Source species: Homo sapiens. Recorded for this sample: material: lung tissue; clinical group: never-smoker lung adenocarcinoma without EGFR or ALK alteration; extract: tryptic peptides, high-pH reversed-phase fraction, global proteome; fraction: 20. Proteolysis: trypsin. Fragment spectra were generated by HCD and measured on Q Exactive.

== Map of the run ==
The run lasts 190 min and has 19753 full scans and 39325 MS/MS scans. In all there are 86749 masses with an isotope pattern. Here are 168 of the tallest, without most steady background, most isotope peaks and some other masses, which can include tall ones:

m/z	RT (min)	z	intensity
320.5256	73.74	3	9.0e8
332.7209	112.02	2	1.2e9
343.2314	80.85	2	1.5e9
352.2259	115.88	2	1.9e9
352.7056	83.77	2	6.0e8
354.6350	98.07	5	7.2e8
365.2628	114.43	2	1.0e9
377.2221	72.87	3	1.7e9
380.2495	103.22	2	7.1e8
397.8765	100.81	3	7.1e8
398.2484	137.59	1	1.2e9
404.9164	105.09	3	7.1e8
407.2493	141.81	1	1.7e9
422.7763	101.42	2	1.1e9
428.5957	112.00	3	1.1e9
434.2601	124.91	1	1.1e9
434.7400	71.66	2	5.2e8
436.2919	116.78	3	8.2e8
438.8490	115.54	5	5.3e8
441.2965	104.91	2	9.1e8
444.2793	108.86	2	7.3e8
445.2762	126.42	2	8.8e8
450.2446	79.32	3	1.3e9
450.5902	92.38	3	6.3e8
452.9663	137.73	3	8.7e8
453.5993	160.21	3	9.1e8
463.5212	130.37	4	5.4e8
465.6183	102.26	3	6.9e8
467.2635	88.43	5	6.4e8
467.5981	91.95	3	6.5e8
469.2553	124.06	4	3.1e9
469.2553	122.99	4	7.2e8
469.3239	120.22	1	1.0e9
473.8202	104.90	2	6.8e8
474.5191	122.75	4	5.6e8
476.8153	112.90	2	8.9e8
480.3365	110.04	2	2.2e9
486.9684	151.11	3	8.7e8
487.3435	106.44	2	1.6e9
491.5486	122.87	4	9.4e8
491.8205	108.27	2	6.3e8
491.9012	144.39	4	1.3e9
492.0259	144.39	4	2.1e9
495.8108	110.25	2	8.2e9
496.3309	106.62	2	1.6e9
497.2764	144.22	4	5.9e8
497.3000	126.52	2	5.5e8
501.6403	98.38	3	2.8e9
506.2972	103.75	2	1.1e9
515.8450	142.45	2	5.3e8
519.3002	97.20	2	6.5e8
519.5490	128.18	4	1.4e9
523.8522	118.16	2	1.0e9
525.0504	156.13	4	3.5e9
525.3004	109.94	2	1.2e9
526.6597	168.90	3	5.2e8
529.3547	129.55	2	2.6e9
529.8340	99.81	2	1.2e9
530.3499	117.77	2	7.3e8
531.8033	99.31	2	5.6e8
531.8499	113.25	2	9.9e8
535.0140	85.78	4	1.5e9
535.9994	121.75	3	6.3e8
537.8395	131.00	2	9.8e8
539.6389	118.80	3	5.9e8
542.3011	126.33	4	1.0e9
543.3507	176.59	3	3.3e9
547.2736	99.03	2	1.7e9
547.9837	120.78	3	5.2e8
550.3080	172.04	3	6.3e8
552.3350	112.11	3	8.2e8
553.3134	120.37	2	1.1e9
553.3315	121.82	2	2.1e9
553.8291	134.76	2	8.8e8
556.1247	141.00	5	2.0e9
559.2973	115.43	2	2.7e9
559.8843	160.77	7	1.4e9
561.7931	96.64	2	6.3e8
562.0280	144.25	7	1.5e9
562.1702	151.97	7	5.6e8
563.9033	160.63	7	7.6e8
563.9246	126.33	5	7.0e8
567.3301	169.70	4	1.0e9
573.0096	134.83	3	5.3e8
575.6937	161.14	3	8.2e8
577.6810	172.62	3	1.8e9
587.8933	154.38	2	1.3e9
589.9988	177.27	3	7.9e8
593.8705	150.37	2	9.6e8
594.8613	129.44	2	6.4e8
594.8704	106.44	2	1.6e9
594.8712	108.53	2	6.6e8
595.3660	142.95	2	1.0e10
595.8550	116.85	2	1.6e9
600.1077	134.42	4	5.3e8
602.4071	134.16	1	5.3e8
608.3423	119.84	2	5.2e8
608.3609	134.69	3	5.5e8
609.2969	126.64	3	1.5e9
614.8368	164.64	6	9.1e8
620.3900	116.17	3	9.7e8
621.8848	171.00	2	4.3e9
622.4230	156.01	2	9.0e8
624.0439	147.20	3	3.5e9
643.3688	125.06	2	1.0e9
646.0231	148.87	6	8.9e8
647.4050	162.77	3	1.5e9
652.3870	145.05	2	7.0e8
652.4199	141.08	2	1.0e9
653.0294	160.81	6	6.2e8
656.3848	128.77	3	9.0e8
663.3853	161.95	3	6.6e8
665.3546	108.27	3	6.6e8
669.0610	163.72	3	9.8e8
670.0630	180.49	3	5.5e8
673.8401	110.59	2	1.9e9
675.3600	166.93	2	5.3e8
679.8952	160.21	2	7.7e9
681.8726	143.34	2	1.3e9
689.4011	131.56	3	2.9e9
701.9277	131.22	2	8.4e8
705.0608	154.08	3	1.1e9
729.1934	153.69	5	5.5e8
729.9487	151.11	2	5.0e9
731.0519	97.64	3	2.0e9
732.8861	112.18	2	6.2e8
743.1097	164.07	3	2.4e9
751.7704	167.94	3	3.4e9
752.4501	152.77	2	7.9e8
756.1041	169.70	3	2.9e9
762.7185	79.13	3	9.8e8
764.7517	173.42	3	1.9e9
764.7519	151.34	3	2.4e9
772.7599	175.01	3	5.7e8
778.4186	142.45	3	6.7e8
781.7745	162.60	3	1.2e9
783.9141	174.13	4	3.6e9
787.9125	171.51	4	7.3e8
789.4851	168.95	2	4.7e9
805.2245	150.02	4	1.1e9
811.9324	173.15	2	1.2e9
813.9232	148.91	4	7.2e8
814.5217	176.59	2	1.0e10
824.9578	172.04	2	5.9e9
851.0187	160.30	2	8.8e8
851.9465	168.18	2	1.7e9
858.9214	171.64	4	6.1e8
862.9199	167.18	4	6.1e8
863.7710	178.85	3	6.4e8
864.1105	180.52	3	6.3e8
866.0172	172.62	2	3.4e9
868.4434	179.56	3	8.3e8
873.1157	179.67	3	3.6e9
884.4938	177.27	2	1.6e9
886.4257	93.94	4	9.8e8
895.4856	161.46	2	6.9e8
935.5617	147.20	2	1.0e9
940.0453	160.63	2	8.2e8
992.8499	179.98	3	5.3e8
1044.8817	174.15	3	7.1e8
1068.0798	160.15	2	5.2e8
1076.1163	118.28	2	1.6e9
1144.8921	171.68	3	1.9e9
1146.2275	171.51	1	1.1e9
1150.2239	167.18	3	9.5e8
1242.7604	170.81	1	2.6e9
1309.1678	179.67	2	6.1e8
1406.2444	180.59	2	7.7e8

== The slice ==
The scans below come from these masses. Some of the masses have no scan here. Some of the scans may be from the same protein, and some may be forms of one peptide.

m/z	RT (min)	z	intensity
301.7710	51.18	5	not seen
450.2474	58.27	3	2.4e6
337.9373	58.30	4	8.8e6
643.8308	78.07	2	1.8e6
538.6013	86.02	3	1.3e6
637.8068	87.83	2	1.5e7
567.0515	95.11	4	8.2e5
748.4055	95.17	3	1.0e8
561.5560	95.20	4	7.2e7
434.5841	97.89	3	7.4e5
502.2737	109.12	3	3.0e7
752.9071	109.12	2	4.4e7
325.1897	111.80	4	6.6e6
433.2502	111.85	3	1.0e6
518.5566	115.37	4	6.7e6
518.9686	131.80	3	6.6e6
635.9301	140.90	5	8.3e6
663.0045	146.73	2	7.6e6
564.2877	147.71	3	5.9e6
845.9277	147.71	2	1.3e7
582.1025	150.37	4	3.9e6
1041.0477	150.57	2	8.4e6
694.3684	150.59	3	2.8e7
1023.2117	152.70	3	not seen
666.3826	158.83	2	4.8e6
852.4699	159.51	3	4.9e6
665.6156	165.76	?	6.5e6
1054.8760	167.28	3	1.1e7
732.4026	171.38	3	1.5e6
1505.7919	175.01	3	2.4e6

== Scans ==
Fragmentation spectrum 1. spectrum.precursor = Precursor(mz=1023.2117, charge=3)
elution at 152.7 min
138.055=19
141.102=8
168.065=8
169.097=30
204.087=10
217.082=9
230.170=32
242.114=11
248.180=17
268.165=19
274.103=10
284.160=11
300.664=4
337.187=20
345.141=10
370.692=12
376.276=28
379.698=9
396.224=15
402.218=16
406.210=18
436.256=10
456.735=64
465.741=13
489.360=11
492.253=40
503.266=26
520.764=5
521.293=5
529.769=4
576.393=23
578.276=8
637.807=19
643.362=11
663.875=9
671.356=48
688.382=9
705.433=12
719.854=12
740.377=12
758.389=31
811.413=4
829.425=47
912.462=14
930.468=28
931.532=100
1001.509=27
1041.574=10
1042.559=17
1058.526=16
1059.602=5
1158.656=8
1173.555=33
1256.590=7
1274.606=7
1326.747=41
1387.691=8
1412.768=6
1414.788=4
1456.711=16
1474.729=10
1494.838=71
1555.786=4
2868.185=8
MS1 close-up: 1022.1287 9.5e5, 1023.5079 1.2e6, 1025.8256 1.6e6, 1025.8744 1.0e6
Peaks accounted for: 141.102 internal-PA-CO, 169.097 internal-PA, 217.082 internal-DT, 230.170 whole tag, 268.165 internal-VPA, 274.103 internal-GDT, 284.160 internal-SVP, 337.187 internal-PAPA, 345.141 internal-TAGD, 376.276 y1, 396.224 internal-PAVQ, 402.218 b2, 436.256 internal-PAPAV, 489.360 y2, 503.266 b3, 521.293 y7-H2O²⁺, 576.393 y3, 643.362 a5, 663.875 y10²⁺, 671.356 b5, 705.433 y4, 740.377 b6-H2O, 758.389 b6, 811.413 b7-H2O, 829.425 b7, 912.462 b8-H2O, 930.468 b8, 931.532 y6, 1001.509 b9, 1041.574 y7-H2O, 1042.559 y7-NH3, 1058.526 b10, 1158.656 y8, 1173.555 b11, 1256.590 b12-H2O, 1274.606 b12, 1326.747 y10, 1387.691 b13, 1456.711 b14-H2O, 1474.729 b14, 1494.838 y12, 1555.786 b15-H2O
Ranking:
#1 [TMT6plex]-GDTPASATAGDTLSVPAPAVQPEESLK[TMT6plex] | confident, 99%
Protein: a variant or close relative of MICOS complex subunit MIC60 (IMMT, Q16891)

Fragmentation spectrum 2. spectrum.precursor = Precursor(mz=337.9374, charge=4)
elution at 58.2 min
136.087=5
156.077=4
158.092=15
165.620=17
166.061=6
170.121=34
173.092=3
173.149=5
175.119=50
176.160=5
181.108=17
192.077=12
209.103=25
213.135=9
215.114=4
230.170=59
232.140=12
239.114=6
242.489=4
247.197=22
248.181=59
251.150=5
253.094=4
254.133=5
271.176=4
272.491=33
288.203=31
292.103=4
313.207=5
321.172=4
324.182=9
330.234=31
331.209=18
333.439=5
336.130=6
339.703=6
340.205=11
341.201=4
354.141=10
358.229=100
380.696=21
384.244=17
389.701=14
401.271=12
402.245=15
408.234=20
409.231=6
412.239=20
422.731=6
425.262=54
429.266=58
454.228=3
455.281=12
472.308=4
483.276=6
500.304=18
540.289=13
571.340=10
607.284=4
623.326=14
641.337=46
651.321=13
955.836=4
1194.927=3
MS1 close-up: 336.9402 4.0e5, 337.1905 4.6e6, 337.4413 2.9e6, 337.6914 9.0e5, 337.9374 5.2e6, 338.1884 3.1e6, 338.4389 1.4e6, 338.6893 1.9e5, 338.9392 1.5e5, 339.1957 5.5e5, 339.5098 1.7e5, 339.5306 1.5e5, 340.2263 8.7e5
Peaks accounted for: 158.092 y1-NH3, 175.119 y1, 181.108 internal-AH-CO, 209.103 internal-AH, 213.135 y3²⁺, 230.170 whole tag, 239.114 internal-HT, 251.150 internal-HL, 253.094 internal-DH, 271.176 y2-NH3, 288.203 y2, 321.172 y5²⁺, 330.234 a1, 333.439 precursor-H2O⁴⁺, 336.130 internal-HTD-H2O, 354.141 internal-HTD, 358.229 b1, 380.696 y6-H2O²⁺, 389.701 y6²⁺, 401.271 a2, 408.234 y3-NH3, 412.239 b2-NH3, 425.262 y3, 429.266 b2, 454.228 b7-NH3²⁺, 472.308 a3, 483.276 b3-NH3, 500.304 b3, 540.289 y4, 571.340 b4, 623.326 y5-H2O, 641.337 y5
Ranking:
#1 [TMT6plex]-QAAAHTDHLR | confident, 99%
Protein: MICOS complex subunit MIC60 (IMMT, Q16891)

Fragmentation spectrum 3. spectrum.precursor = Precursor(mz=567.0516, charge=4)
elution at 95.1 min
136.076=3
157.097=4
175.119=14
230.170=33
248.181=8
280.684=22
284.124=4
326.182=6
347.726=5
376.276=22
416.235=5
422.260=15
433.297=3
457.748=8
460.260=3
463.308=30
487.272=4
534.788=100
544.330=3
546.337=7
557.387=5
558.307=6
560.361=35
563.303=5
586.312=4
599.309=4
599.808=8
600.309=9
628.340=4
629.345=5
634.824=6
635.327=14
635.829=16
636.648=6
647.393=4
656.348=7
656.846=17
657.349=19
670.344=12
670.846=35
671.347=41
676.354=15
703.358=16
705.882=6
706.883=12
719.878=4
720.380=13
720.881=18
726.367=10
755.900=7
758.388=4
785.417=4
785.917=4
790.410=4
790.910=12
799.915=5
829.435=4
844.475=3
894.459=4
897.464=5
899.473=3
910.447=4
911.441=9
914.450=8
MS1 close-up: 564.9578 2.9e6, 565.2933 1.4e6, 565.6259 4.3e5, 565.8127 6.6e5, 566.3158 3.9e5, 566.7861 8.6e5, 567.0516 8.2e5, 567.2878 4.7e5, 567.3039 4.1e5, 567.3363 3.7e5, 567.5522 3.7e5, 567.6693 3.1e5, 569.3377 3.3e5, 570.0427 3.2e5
Peaks accounted for: none made
Ranking: not identified

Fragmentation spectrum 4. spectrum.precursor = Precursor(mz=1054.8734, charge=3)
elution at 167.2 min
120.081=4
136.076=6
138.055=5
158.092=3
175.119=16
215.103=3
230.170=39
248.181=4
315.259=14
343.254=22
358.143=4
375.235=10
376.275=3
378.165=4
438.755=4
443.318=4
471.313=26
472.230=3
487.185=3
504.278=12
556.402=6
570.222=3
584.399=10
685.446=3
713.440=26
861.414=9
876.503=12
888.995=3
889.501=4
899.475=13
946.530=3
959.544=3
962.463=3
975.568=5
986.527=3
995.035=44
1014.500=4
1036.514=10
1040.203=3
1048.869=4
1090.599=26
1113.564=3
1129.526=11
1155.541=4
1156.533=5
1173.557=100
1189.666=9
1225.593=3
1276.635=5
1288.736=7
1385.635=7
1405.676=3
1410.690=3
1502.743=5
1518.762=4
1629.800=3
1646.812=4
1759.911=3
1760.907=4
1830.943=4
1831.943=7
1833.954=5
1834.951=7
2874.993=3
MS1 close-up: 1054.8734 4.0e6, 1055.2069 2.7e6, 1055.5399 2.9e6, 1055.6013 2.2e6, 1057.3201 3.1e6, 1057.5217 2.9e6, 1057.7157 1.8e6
Peaks accounted for: none made
Ranking: no peptide assigned

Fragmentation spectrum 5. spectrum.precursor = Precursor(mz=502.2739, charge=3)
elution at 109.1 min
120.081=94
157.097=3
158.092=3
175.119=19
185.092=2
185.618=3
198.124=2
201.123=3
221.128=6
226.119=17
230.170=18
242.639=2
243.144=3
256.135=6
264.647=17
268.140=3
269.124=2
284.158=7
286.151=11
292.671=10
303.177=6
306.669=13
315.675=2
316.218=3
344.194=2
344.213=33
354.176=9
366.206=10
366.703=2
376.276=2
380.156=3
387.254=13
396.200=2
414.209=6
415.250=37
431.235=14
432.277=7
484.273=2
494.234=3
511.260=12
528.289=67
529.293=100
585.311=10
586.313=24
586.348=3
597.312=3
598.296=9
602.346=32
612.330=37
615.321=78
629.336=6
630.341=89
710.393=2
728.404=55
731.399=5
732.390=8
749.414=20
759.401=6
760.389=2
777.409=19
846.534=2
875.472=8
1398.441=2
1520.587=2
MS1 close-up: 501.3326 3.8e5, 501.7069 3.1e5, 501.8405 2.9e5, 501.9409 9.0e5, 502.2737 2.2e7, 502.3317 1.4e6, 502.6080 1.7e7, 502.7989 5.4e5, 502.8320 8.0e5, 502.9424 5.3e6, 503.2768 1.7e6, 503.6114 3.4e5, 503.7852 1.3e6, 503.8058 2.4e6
Peaks accounted for: 120.081 imm F, 157.097 internal-SP-CO, 158.092 y1-NH3, 175.119 y1, 185.092 internal-SP, 198.124 internal-PQ-CO, 201.123 internal-IS, 226.119 internal-PQ, 230.170 whole tag, 256.135 y4-NH3²⁺, 264.647 y4²⁺, 286.151 y2-NH3, 303.177 y2, 316.218 a1, 344.213 b1, 354.176 internal-PQQ, 387.254 a2, 414.209 y3-NH3, 415.250 b2, 431.235 y3, 511.260 y4-NH3, 528.289 y4, 529.293 b3, 597.312 y5-H2O, 598.296 y5-NH3, 602.346 a4, 612.330 b4-H2O, 615.321 y5, 630.341 b4, 710.393 y6-H2O, 728.404 y6, 749.414 a5, 759.401 b5-H2O, 760.389 b5-NH3, 777.409 b5, 875.472 y7
Ranking:
#1 [TMT6plex]-NANTFISPQQR | confident, 99%
Protein: Matrix Gla protein (MGP, P08493)

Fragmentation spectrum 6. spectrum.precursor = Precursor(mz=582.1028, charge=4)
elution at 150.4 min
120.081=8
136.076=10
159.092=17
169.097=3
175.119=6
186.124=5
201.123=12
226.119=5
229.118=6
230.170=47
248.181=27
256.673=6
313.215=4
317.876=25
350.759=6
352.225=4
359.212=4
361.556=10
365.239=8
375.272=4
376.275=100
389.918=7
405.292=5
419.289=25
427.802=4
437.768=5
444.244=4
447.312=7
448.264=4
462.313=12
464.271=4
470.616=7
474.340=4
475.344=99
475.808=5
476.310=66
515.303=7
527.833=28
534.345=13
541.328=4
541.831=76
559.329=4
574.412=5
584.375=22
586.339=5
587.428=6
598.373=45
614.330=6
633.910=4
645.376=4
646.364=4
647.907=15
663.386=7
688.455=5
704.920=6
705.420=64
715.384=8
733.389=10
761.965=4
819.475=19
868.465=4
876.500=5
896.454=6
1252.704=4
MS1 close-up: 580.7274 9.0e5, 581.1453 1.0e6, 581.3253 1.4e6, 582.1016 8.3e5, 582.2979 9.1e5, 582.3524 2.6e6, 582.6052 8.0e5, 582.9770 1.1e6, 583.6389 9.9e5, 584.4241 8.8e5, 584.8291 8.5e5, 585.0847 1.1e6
Peaks accounted for: 201.123 internal-DL-CO, 229.118 internal-DL, 230.170 whole tag, 317.876 b4³⁺, 350.759 b2²⁺, 361.556 b5³⁺, 376.275 y1, 419.289 b3²⁺, 470.616 b8³⁺, 475.344 y2, 476.310 b4²⁺, 541.831 b5²⁺, 574.412 y3, 587.428 b1, 598.373 b6²⁺, 647.907 b7²⁺, 688.455 y4, 705.420 b8²⁺, 761.965 b9²⁺, 819.475 b10²⁺, 876.500 b11²⁺
Ranking:
#1 [TMT6plex]-K[TMT6plex]LHNMIVDLDNVVK[TMT6plex] | confident, 99%
Protein: MICOS complex subunit MIC60 (IMMT, Q16891)

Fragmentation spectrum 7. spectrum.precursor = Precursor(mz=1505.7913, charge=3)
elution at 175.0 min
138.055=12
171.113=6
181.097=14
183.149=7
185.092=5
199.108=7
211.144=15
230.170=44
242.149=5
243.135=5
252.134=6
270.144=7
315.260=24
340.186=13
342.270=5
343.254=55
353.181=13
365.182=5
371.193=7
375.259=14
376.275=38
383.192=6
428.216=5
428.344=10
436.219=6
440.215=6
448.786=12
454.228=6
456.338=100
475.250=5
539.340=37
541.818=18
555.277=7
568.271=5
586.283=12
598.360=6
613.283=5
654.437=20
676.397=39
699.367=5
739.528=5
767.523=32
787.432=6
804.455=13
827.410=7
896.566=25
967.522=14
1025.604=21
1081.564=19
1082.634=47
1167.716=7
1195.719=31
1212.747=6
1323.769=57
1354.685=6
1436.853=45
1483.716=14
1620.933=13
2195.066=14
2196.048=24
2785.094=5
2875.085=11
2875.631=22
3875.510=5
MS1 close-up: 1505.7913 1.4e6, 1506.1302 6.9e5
Peaks accounted for: 171.113 internal-GL, 181.097 internal-PT-H2O, 183.149 internal-IP-CO, 185.092 internal-PS, 199.108 internal-PT, 211.144 internal-IP, 230.170 whole tag, 242.149 internal-LQ, 243.135 internal-LE, 252.134 internal-PTA-H2O, 270.144 internal-PTA, 315.260 a1, 340.186 internal-PLE, 343.254 b1, 371.193 internal-PTAT, 376.275 y1, 383.192 internal-PSPT, 428.216 internal-EGLQ, 428.344 a2, 454.228 internal-PSPTA, 456.338 b2, 539.340 y2, 555.277 internal-PSPTAT, 586.283 internal-PTATSQ, 613.283 internal-PLESDA, 654.437 b4, 676.397 y3, 739.528 a5, 767.523 b5, 787.432 y4-NH3, 804.455 y4, 827.410 y11²⁺, 896.566 b6, 967.522 y5, 1025.604 b7, 1081.564 y6, 1082.634 b8, 1167.716 a9, 1195.719 b9, 1323.769 b10, 1354.685 y8, 1436.853 b11, 1483.716 y9, 1620.933 b13, 2195.066 y16
Ranking:
#1 [TMT6plex]-IIPTLEEGLQLPSPTATSQLPLESDAVEC[Carbamidomethyl]LNYQHYK[TMT6plex] with an M+2 precursor | confident, 98%
Protein: Heterogeneous nuclear ribonucleoprotein K (HNRNPK, P61978)

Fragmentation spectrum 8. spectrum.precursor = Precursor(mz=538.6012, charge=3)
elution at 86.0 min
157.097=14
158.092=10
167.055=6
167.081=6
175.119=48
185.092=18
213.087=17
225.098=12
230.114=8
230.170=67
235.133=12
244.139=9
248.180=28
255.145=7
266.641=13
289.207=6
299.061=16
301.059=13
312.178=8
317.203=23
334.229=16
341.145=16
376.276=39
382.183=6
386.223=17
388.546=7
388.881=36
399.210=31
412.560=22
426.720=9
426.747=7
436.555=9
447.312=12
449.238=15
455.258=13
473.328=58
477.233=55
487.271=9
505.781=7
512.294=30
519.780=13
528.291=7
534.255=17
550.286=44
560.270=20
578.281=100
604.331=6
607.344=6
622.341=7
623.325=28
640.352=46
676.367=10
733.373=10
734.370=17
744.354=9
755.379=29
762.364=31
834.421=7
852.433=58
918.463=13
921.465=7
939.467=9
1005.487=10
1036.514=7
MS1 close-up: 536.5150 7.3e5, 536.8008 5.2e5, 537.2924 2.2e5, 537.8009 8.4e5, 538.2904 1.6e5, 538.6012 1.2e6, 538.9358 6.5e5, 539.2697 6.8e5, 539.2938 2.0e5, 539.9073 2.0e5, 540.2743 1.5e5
Peaks accounted for: 157.097 internal-PS-CO, 158.092 y1-NH3, 167.081 internal-PS-H2O, 175.119 y1, 185.092 internal-PS, 213.087 internal-PD, 225.098 internal-SH, 230.170 whole tag, 289.207 a1, 312.178 y2, 317.203 b1, 341.145 internal-PDQ, 382.183 y3-NH3, 399.210 y3, 426.720 y7²⁺, 449.238 a2, 477.233 b2, 512.294 y4, 550.286 a3, 560.270 b3-H2O, 578.281 b3, 622.341 y5-H2O, 623.325 y5-NH3, 640.352 y5, 734.370 a5, 744.354 b5-H2O, 755.379 y6, 762.364 b5, 834.421 y7-H2O, 852.433 y7, 939.467 y8, 1036.514 y9
Ranking:
#1 [TMT6plex]-SC[Carbamidomethyl]TPSPDQISHR | confident, 99%
Protein: Zinc finger CCCH-type antiviral protein 1 (ZC3HAV1, Q7Z2W4)

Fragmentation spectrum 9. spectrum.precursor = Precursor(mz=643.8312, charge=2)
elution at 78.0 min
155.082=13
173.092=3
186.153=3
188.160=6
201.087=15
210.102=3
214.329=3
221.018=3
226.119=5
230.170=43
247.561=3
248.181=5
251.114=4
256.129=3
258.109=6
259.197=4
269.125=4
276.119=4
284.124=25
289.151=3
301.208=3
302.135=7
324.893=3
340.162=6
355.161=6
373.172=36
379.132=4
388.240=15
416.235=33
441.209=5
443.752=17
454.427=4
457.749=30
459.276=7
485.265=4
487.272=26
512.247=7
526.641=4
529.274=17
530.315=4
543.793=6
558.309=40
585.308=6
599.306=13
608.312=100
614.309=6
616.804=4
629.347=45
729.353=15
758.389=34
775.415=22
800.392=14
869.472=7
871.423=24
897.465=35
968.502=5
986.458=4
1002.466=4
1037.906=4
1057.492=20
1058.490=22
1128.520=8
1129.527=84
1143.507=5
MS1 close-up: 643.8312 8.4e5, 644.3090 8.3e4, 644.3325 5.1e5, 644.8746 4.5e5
Peaks accounted for: 155.082 internal-PG, 201.087 y2-H2O, 230.170 whole tag, 258.109 y3-H2O, 259.197 a1, 276.119 y3, 284.124 internal-PGE, 355.161 y4-H2O, 373.172 y4, 388.240 a2, 416.235 b2, 457.749 b7²⁺, 459.276 a3, 487.272 b3, 512.247 y5-NH3, 529.274 y5, 530.315 a4, 558.309 b4, 599.306 b10²⁺, 629.347 b5, 729.353 y7, 758.389 b6, 800.392 y8, 871.423 y9, 897.465 b7-NH3
Ranking:
#1 [TMT6plex]-GEAAAERPGEA | confident, 99%
Protein: Myristoylated alanine-rich C-kinase substrate (MARCKS, P29966)

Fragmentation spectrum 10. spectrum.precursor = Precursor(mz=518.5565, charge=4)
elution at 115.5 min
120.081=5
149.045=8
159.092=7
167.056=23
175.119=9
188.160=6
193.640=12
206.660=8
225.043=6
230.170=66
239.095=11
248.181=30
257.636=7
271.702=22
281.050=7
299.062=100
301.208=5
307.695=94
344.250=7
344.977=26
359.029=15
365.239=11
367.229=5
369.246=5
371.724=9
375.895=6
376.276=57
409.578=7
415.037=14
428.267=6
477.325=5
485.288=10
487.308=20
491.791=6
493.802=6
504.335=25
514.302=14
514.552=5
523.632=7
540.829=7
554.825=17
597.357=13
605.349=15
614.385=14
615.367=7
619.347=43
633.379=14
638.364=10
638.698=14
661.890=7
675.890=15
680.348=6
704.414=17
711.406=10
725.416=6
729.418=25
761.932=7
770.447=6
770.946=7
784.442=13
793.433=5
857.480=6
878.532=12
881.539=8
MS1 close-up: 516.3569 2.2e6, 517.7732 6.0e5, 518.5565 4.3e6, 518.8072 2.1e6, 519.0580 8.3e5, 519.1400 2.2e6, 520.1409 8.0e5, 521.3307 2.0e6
Peaks accounted for: 193.640 b1²⁺, 230.170 whole tag, 307.695 b3²⁺, 371.724 b4²⁺, 375.895 b7³⁺, 376.276 y1, 428.267 b5²⁺, 485.288 b6²⁺, 487.308 y2-NH3, 504.335 y2, 514.302 precursor-NH3⁴⁺, 514.552 precursor-NH3⁴⁺ 13C, 554.825 b7-NH3²⁺, 597.357 b3-NH3, 614.385 b3, 615.367 y3-H2O, 619.347 b8-NH3²⁺, 633.379 y3, 675.890 b9-NH3²⁺, 704.414 y4, 711.406 b10-NH3²⁺, 725.416 b4-NH3, 729.418 y10²⁺, 784.442 b11²⁺
Ranking:
#1 [TMT6plex]-RIDQLNRELAEQK[TMT6plex] | confident, 99%
Protein: MICOS complex subunit MIC60 (IMMT, Q16891)

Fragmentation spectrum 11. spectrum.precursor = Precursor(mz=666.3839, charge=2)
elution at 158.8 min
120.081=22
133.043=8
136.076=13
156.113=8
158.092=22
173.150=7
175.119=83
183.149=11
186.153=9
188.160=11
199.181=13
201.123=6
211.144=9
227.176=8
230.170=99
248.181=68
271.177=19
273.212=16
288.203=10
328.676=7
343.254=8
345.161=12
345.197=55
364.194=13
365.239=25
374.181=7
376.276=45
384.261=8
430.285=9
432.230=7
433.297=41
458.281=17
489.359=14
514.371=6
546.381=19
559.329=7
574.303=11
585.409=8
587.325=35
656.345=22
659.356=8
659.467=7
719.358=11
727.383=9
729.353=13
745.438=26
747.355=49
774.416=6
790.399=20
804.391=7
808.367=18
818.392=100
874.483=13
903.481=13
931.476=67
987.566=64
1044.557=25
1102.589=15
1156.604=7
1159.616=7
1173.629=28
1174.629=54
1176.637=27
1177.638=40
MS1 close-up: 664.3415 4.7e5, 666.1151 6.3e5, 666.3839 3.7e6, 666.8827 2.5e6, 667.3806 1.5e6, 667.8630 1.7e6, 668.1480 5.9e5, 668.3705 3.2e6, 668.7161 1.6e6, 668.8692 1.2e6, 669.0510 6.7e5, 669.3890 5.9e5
Peaks accounted for: 133.043 imm C(cam), 158.092 y1-NH3, 175.119 y1, 199.181 internal-LL-CO, 227.176 internal-LL, 230.170 whole tag, 271.177 y2-NH3, 288.203 y2, 345.161 internal-C[Carbamidomethyl]AL, 345.197 b1, 384.261 y3-NH3, 430.285 a2, 458.281 b2, 514.371 y4, 559.329 a3, 585.409 y5, 587.325 b3, 719.358 a4, 745.438 y6, 747.355 b4, 790.399 a5, 818.392 b5, 874.483 y7, 903.481 a6, 931.476 b6, 987.566 y8, 1044.557 b7
Ranking:
#1 [TMT6plex]-DLEC[Carbamidomethyl]ALLLR | confident, 99%
Protein: a variant or close relative of Serine/threonine-protein kinase TAO1 (TAOK1, Q7L7X3)

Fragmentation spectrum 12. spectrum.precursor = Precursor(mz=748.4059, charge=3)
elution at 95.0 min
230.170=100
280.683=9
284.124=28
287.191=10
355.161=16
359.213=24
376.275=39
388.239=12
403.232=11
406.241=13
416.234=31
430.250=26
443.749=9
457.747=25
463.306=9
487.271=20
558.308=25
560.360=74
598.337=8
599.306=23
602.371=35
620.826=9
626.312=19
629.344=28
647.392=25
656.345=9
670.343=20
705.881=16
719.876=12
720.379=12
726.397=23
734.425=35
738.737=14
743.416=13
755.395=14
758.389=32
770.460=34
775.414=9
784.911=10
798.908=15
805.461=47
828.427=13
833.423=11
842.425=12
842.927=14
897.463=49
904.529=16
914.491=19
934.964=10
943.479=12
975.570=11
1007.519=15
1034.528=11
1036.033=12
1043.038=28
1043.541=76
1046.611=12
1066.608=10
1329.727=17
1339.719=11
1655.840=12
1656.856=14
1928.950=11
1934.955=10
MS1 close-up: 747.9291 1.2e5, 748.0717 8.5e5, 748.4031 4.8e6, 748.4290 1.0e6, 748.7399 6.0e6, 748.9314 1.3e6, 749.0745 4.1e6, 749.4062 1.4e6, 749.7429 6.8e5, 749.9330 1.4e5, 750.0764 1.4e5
Relative to scan 9, the neutral mass is about 956.55 Da heavier. The peaks in common include that scan's b2, b3, b4, b5, b6, b7²⁺ and b10²⁺. Moved by the same mass: scan 9's y4 to 1329.727 (y12 here).
Peaks accounted for: 230.170 whole tag, 280.683 y3²⁺, 284.124 internal-PGE, 287.191 b1, 355.161 internal-PGEA, 376.275 y1, 388.239 a2, 403.232 y6²⁺, 416.234 b2, 457.747 b7²⁺, 463.306 y2, 487.271 b3, 558.308 b4, 560.360 y3, 599.306 b10²⁺, 626.312 b11-NH3²⁺, 629.344 b5, 647.392 y4, 670.343 b12²⁺, 719.876 b13²⁺, 720.379 b13²⁺ 13C, 734.425 y5, 743.416 y13²⁺, 755.395 b14²⁺, 758.389 b6, 798.908 b15²⁺, 805.461 y6, 833.423 b16-H2O²⁺, 842.425 b16²⁺, 842.927 b16²⁺ 13C, 897.463 b7-NH3, 904.529 y7, 914.491 b7, 975.570 y8, 1046.611 y9, 1329.727 y12
Ranking:
#1 [TMT6plex]-GEAAAERPGEAAVASSPSK[TMT6plex] | confident, 99%
Protein: Myristoylated alanine-rich C-kinase substrate (MARCKS, P29966)

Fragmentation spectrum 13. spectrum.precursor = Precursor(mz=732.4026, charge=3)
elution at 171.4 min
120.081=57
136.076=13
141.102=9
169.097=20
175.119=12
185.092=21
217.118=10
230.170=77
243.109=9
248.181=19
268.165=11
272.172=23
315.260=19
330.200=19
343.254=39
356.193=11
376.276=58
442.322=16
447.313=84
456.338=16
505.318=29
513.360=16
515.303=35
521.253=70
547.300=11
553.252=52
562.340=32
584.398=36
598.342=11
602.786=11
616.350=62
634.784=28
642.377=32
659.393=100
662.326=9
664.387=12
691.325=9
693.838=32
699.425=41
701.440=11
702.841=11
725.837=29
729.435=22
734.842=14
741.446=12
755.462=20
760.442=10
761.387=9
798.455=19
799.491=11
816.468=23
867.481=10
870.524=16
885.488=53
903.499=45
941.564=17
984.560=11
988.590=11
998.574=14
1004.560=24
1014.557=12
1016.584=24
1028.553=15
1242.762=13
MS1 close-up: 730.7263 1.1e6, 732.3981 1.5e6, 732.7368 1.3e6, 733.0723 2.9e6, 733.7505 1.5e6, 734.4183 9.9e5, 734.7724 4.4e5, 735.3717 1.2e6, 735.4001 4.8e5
Peaks accounted for: 120.081 imm F, 230.170 whole tag, 315.260 a1, 330.200 y4²⁺, 343.254 b1, 376.276 y1, 447.313 y2, 515.303 b3, 562.340 y3, 598.342 b4-H2O, 616.350 b4, 659.393 y4, 701.440 a5, 729.435 b5, 760.442 y5, 798.455 b6-H2O, 816.468 b6, 885.488 b7-H2O, 903.499 b7, 988.590 a8, 998.574 b8-H2O, 1016.584 b8
Ranking:
#1 [TMT6plex]-LGN[Deamidated]TISSLFGGGTTPDAK[TMT6plex] | confident, 98%
Protein: Hypoxia up-regulated protein 1 (HYOU1, Q9Y4L1)

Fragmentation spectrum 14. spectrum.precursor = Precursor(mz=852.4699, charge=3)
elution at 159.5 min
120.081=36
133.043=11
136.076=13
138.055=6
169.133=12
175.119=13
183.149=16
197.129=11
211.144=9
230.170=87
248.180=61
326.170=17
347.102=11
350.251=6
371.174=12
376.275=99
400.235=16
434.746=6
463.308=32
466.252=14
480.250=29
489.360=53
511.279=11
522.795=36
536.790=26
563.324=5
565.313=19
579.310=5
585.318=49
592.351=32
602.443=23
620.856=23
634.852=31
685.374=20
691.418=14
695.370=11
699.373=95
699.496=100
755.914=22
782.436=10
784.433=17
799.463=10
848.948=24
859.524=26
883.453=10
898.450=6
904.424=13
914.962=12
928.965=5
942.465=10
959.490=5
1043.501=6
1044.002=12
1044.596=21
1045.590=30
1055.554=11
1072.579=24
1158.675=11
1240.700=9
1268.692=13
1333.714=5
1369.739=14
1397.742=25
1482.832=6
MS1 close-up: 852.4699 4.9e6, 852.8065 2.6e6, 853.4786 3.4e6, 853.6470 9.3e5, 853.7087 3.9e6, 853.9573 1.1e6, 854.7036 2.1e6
Peaks accounted for: 133.043 imm C(cam), 169.133 internal-PV-CO, 183.149 internal-LP-CO, 197.129 internal-PV, 211.144 internal-LP, 230.170 whole tag, 326.170 internal-PVE, 347.102 internal-GEC[Carbamidomethyl], 350.251 y4²⁺, 371.174 internal-C[Carbamidomethyl]LP, 376.275 y1, 400.235 b5²⁺, 480.250 b6²⁺, 489.360 y2, 536.790 b7²⁺, 585.318 b8²⁺, 602.443 y3, 634.852 b9²⁺, 699.373 b10²⁺, 699.496 y4, 755.914 b11²⁺, 782.436 b5-NH3, 784.433 b12²⁺, 799.463 b5, 848.948 b13²⁺, 859.524 y5, 928.965 b14²⁺, 942.465 b6-NH3, 959.490 b6, 1045.590 y7, 1055.554 b7-NH3, 1072.579 b7, 1158.675 y8, 1240.700 a9, 1268.692 b9, 1369.739 a10, 1397.742 b10
Ranking:
#1 [TMT6plex]-GNRLEC[Carbamidomethyl]LPVELGEC[Carbamidomethyl]PLLK[TMT6plex] | probable, 90%
Protein: Volume-regulated anion channel subunit LRRC8A (LRRC8A, Q8IWT6)

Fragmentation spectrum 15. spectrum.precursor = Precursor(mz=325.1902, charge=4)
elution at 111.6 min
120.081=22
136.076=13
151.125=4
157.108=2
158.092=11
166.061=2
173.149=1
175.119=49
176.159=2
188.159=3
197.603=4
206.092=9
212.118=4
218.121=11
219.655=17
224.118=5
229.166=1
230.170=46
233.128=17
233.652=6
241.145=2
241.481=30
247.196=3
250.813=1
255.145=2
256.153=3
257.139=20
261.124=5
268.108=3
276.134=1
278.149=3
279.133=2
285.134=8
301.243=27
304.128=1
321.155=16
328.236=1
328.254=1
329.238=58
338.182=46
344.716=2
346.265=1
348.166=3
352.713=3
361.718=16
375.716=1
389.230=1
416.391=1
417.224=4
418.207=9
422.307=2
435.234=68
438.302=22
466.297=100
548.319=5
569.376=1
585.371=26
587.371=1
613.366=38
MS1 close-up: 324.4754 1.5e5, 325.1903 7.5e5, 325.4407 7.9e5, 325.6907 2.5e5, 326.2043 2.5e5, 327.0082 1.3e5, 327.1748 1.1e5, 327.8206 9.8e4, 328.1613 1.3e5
Peaks accounted for: 120.081 imm F, 136.076 imm Y, 157.108 y1-H2O, 158.092 y1-NH3, 175.119 y1, 218.121 y3²⁺, 230.170 whole tag, 233.128 internal-PY-CO, 233.652 b2²⁺, 250.813 b4³⁺, 257.139 internal-HF-CO, 261.124 internal-PY, 285.134 internal-HF, 301.243 a1, 321.155 y2-NH3, 329.238 b1, 338.182 y2, 375.716 b4²⁺, 417.224 y3-H2O, 418.207 y3-NH3, 435.234 y3, 438.302 a2, 466.297 b2, 548.319 y4, 585.371 a3, 613.366 b3
Ranking:
#1 [TMT6plex]-VHFHLPYR | confident, 99%
Protein: Zinc finger CCCH-type antiviral protein 1 (ZC3HAV1, Q7Z2W4) (or a close relative)

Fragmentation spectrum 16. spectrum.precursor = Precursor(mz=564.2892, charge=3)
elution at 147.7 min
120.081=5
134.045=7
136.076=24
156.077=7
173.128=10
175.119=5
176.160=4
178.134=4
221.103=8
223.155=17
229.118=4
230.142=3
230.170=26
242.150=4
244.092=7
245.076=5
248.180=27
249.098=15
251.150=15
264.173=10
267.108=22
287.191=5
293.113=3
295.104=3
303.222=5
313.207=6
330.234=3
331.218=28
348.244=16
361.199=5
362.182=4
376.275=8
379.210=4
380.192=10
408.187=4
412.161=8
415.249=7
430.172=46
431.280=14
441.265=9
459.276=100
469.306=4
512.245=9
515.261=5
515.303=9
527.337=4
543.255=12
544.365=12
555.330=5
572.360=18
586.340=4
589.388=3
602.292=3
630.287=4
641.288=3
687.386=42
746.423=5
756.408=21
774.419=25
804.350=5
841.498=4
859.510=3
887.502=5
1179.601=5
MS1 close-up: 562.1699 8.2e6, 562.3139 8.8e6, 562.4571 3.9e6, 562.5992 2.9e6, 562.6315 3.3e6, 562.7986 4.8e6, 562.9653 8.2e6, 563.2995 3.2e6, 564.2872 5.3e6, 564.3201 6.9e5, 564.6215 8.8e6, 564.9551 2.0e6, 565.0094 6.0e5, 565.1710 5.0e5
Peaks accounted for: 134.045 y1, 136.076 imm Y, 223.155 internal-HI-CO, 229.118 internal-ID, 230.170 whole tag, 242.150 internal-QI, 244.092 y2-H2O, 245.076 y2-NH3, 249.098 internal-EH-H2O, 251.150 internal-HI, 267.108 internal-EH, 293.113 internal-YE, 303.222 a1, 331.218 b1, 362.182 internal-EHI-H2O, 379.210 internal-HIQ, 380.192 internal-EHI, 412.161 internal-YEH-H2O, 430.172 internal-YEH, 431.280 a2, 441.265 b2-H2O, 459.276 b2, 512.245 y4, 543.255 internal-LYEH, 544.365 a3, 555.330 b3-NH3, 572.360 b3, 641.288 y5, 687.386 b4, 746.423 a5, 756.408 b5-H2O, 774.419 b5, 804.350 y6, 859.510 a6, 887.502 b6, 1179.601 b8
Ranking:
#1 [TMT6plex]-TQIDSLYEHIQD | confident, 99%
Protein: Long-chain-fatty-acid--CoA ligase 5 (ACSL5, Q9ULC5)

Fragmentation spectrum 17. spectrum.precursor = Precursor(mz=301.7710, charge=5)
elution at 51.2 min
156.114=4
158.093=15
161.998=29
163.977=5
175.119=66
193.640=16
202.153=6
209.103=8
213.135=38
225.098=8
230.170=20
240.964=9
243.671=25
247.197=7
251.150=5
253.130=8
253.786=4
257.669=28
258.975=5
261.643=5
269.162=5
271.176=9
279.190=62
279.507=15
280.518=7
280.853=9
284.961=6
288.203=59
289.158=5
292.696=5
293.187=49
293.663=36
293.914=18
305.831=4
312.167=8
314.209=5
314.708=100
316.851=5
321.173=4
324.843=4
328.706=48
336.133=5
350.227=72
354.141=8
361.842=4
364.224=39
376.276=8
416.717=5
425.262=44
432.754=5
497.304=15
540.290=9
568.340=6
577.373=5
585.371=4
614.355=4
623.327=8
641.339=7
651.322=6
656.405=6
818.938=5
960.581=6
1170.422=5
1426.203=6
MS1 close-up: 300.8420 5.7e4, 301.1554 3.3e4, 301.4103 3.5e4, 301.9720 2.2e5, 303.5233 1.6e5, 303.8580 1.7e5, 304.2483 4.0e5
Relative to scan 2, the neutral mass is about 156.10 Da heavier. Shared peaks include that scan's y1, y2, y3, y3²⁺, y4, y5 and y5²⁺. Moved by the same mass: scan 2's b2 to 585.371 (b3 here), b3 to 656.405 (b4 here).
Peaks accounted for: 158.093 y1-NH3, 175.119 y1, 193.640 b1²⁺, 209.103 internal-AH, 213.135 y3²⁺, 230.170 whole tag, 251.150 internal-HL, 257.669 b2²⁺, 261.643 y4-H2O²⁺, 271.176 y2-NH3, 288.203 y2, 293.187 b3²⁺, 312.167 y5-H2O²⁺, 321.173 y5²⁺, 328.706 b4²⁺, 336.133 internal-HTD-H2O, 354.141 internal-HTD, 364.224 b5²⁺, 425.262 y3, 432.754 b6²⁺, 497.304 b2-NH3, 540.290 y4, 568.340 b3-NH3, 585.371 b3, 623.327 y5-H2O, 641.339 y5, 656.405 b4
Ranking:
#1 [TMT6plex]-RQAAAHTDHLR | confident, 99%
Protein: MICOS complex subunit MIC60 (IMMT, Q16891)

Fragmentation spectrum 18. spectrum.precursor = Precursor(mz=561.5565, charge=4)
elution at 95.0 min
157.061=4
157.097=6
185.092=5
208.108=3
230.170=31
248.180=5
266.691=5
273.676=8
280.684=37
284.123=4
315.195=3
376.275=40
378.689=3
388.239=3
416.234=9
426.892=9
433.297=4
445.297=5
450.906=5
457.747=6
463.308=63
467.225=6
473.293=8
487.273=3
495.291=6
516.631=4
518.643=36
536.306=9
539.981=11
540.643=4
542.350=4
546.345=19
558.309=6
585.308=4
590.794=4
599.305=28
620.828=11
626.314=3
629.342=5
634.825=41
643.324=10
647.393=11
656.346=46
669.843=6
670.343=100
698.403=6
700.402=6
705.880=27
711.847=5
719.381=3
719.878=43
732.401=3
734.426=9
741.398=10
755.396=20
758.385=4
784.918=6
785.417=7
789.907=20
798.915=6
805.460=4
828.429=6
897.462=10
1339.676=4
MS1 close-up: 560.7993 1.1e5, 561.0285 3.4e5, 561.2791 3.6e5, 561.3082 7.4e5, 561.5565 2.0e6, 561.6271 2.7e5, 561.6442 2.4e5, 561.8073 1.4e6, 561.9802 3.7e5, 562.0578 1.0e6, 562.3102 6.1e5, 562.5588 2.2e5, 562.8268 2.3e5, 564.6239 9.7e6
The same neutral mass as scan 12, at another charge and at about the same time. The peaks in common include that scan's b14²⁺, b15²⁺, y1, y2, y3²⁺, y4, y5 and y6.
Peaks accounted for: 157.097 internal-SP-CO, 185.092 internal-SP, 230.170 whole tag, 280.684 y3²⁺, 284.123 internal-PGE, 315.195 y4-H2O²⁺, 376.275 y1, 388.239 a2, 416.234 b2, 445.297 y2-H2O, 457.747 b7²⁺, 463.308 y2, 487.273 b3, 542.350 y3-H2O, 558.309 b4, 590.794 b10-NH3²⁺, 599.305 b10²⁺, 626.314 b11-NH3²⁺, 629.342 b5, 634.825 b11²⁺, 647.393 y4, 670.343 b12²⁺, 719.878 b13²⁺, 734.426 y5, 755.396 b14²⁺, 758.385 b6, 789.907 b15-H2O²⁺, 798.915 b15²⁺, 805.460 y6, 897.462 b7-NH3, 1339.676 b12
Ranking:
#1 [TMT6plex]-GEAAAERPGEAAVASSPSK[TMT6plex] | confident, 99%
Protein: Myristoylated alanine-rich C-kinase substrate (MARCKS, P29966)

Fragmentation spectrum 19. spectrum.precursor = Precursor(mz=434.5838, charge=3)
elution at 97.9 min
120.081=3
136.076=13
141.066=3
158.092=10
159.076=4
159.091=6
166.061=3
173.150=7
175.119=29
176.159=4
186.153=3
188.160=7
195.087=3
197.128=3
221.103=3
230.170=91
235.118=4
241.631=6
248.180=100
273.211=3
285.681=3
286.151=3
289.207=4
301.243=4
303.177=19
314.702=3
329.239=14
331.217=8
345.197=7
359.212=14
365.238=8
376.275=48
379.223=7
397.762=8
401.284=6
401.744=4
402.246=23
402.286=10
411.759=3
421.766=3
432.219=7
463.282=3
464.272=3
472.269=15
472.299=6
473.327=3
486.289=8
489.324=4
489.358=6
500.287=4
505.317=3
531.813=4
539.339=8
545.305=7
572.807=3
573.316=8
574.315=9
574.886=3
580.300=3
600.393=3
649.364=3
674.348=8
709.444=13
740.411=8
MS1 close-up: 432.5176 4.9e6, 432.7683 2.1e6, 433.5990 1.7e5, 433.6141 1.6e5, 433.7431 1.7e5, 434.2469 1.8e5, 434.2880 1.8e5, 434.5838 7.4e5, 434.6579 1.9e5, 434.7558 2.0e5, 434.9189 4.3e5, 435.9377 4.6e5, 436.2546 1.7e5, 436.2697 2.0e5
Peaks accounted for: 158.092 y1-NH3, 175.119 y1, 230.170 whole tag, 286.151 y2-NH3, 303.177 y2, 314.702 b3²⁺, 331.217 a1, 359.212 b1, 379.223 b4²⁺, 432.219 y3, 472.269 y7²⁺, 472.299 b2, 500.287 b6²⁺, 545.305 y4, 674.348 y5, 740.411 b4-NH3
Ranking:
#1 [TMT6plex]-ELRELEQR | confident, 98%
Protein: Serine/threonine-protein kinase TAO1 (TAOK1, Q7L7X3) (or a close relative)

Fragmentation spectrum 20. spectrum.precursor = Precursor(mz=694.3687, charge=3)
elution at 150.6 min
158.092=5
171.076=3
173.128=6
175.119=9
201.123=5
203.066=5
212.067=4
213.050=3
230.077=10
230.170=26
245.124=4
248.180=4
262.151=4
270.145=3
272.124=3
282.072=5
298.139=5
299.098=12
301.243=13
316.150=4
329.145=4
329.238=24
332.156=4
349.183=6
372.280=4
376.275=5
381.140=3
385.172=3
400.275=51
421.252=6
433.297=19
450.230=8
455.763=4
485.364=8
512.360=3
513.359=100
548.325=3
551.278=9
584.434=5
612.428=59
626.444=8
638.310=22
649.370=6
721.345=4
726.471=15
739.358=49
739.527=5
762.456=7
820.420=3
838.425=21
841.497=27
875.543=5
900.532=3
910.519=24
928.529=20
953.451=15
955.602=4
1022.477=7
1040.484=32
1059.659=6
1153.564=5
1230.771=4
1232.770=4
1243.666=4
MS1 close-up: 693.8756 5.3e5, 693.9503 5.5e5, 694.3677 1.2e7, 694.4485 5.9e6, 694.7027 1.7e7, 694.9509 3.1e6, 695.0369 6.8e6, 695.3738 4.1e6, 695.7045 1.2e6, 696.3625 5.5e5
Peaks accounted for: 158.092 y1-NH3, 173.128 internal-SL-CO, 175.119 y1, 201.123 internal-SL, 203.066 internal-DS, 230.077 internal-ND, 230.170 whole tag, 245.124 y2-NH3, 262.151 y2, 298.139 internal-DSL-H2O, 301.243 a1, 316.150 internal-DSL, 329.145 internal-VND, 329.238 b1, 332.156 y3-NH3, 349.183 y3, 372.280 a2, 400.275 b2, 450.230 y4, 485.364 a3, 513.359 b3, 551.278 y5, 584.434 a4, 612.428 b4, 638.310 y6, 721.345 y7-H2O, 726.471 b5, 739.358 y7, 820.420 y8-H2O, 838.425 y8, 841.497 b6, 900.532 a7, 910.519 b7-H2O, 928.529 b7, 953.451 y9, 1022.477 y10-H2O, 1040.484 y10, 1153.564 y11, 1243.666 b10
Ranking:
#1 [TMT6plex]-VALVNDSLSDVTSTTSSR | confident, 99%
Protein: Zinc finger CCCH-type antiviral protein 1 (ZC3HAV1, Q7Z2W4)
Apparently also in the isolation window: [TMT6plex]-VAIIITDGK[TMT6plex], charge 2, m/z 694.45; its peaks: 376.275 y1, 433.297 y2, 548.325 y3, 626.444 b4, 649.370 y4, 739.527 b5, 762.456 y5, 875.543 y6, 955.602 b7, 1059.659 y8

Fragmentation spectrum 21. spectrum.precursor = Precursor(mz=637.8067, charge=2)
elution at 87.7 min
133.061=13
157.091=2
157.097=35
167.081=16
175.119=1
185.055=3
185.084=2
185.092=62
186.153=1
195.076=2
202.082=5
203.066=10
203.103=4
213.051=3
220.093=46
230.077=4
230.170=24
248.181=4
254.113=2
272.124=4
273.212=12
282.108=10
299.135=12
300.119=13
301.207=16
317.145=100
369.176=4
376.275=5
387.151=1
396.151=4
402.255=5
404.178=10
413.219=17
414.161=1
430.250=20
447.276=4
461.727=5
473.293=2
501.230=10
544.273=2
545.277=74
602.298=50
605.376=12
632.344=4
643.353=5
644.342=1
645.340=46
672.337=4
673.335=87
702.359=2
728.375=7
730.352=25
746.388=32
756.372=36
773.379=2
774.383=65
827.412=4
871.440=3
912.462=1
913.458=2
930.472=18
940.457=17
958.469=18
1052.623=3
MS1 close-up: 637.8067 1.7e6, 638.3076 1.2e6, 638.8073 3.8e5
Peaks accounted for: 133.061 y1, 157.097 internal-PS-CO, 167.081 internal-PS-H2O, 185.092 internal-PS, 202.082 y2-H2O, 203.066 y2-NH3, 220.093 y2, 230.170 whole tag, 254.113 internal-SPS-H2O, 272.124 internal-SPS, 273.212 a1, 299.135 y3-H2O, 300.119 y3-NH3, 301.207 b1, 317.145 y3, 369.176 internal-PSPS, 387.151 y4-NH3, 402.255 a2, 404.178 y4, 430.250 b2, 501.230 y5, 545.277 b3, 602.298 b4, 645.340 a5, 673.335 b5, 746.388 a6, 756.372 b6-H2O, 774.383 b6, 871.440 b7, 930.472 a8, 940.457 b8-H2O, 958.469 b8
Ranking:
#1 [TMT6plex]-AEDGATPSPSN | confident, 99%
Protein: Myristoylated alanine-rich C-kinase substrate (MARCKS, P29966)

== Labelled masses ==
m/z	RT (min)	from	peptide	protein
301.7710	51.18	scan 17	[TMT6plex]-RQAAAHTDHLR	IMMT
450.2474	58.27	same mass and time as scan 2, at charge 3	[TMT6plex]-QAAAHTDHLR	IMMT
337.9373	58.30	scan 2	[TMT6plex]-QAAAHTDHLR	IMMT
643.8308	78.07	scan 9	[TMT6plex]-GEAAAERPGEA	MARCKS
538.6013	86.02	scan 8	[TMT6plex]-SC[Carbamidomethyl]TPSPDQISHR	ZC3HAV1
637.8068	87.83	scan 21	[TMT6plex]-AEDGATPSPSN	MARCKS
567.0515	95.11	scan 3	unassigned	-
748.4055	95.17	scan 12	[TMT6plex]-GEAAAERPGEAAVASSPSK[TMT6plex]	MARCKS
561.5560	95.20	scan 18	[TMT6plex]-GEAAAERPGEAAVASSPSK[TMT6plex]	MARCKS
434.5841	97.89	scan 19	[TMT6plex]-ELRELEQR	TAOK1 (or a close relative)
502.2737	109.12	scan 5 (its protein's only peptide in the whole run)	[TMT6plex]-NANTFISPQQR	MGP (rests on one peptide)
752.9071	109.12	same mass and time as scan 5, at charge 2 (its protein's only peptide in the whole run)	[TMT6plex]-NANTFISPQQR	MGP (rests on one peptide)
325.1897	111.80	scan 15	[TMT6plex]-VHFHLPYR	ZC3HAV1 (or a close relative)
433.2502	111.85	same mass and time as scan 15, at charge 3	[TMT6plex]-VHFHLPYR	ZC3HAV1 (or a close relative)
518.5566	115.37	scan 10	[TMT6plex]-RIDQLNRELAEQK[TMT6plex]	IMMT
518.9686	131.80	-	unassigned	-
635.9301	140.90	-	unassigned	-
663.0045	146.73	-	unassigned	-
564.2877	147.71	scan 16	[TMT6plex]-TQIDSLYEHIQD	ACSL5
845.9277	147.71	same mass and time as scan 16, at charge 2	[TMT6plex]-TQIDSLYEHIQD	ACSL5
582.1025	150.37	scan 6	[TMT6plex]-K[TMT6plex]LHNMIVDLDNVVK[TMT6plex]	IMMT
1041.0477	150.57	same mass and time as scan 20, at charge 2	[TMT6plex]-VALVNDSLSDVTSTTSSR	ZC3HAV1
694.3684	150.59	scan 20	[TMT6plex]-VALVNDSLSDVTSTTSSR	ZC3HAV1
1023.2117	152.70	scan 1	[TMT6plex]-GDTPASATAGDTLSVPAPAVQPEESLK[TMT6plex]	a variant or close relative of IMMT
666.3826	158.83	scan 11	[TMT6plex]-DLEC[Carbamidomethyl]ALLLR	a variant or close relative of TAOK1
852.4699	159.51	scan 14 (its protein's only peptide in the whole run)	[TMT6plex]-GNRLEC[Carbamidomethyl]LPVELGEC[Carbamidomethyl]PLLK[TMT6plex]	LRRC8A (rests on one peptide)
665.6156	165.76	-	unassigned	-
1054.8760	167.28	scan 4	unassigned	-
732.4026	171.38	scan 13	[TMT6plex]-LGN[Deamidated]TISSLFGGGTTPDAK[TMT6plex]	HYOU1
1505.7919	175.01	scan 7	[TMT6plex]-IIPTLEEGLQLPSPTATSQLPLESDAVEC[Carbamidomethyl]LNYQHYK[TMT6plex] with an M+2 precursor	HNRNPK

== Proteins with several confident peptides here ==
- Scans 1, 2, 6, 10 and 17: 5 peptides of MICOS complex subunit MIC60 (IMMT, Q16891) or of its close relatives.
- Scans 8, 15 and 20: 3 peptides of Zinc finger CCCH-type antiviral protein 1 (ZC3HAV1, Q7Z2W4). These scans cover residues 271-282, 486-503 and 530-537 of its 902 residues. 1 of the peptides could also come from a close relative.
- Scans 9, 12, 18 and 21: 3 peptides of Myristoylated alanine-rich C-kinase substrate (MARCKS, P29966). These scans cover residues 12-30 and 138-148 of its 332 residues.
- Scans 11 and 19: 2 peptides of Serine/threonine-protein kinase TAO1 (TAOK1, Q7L7X3) or of its close relatives.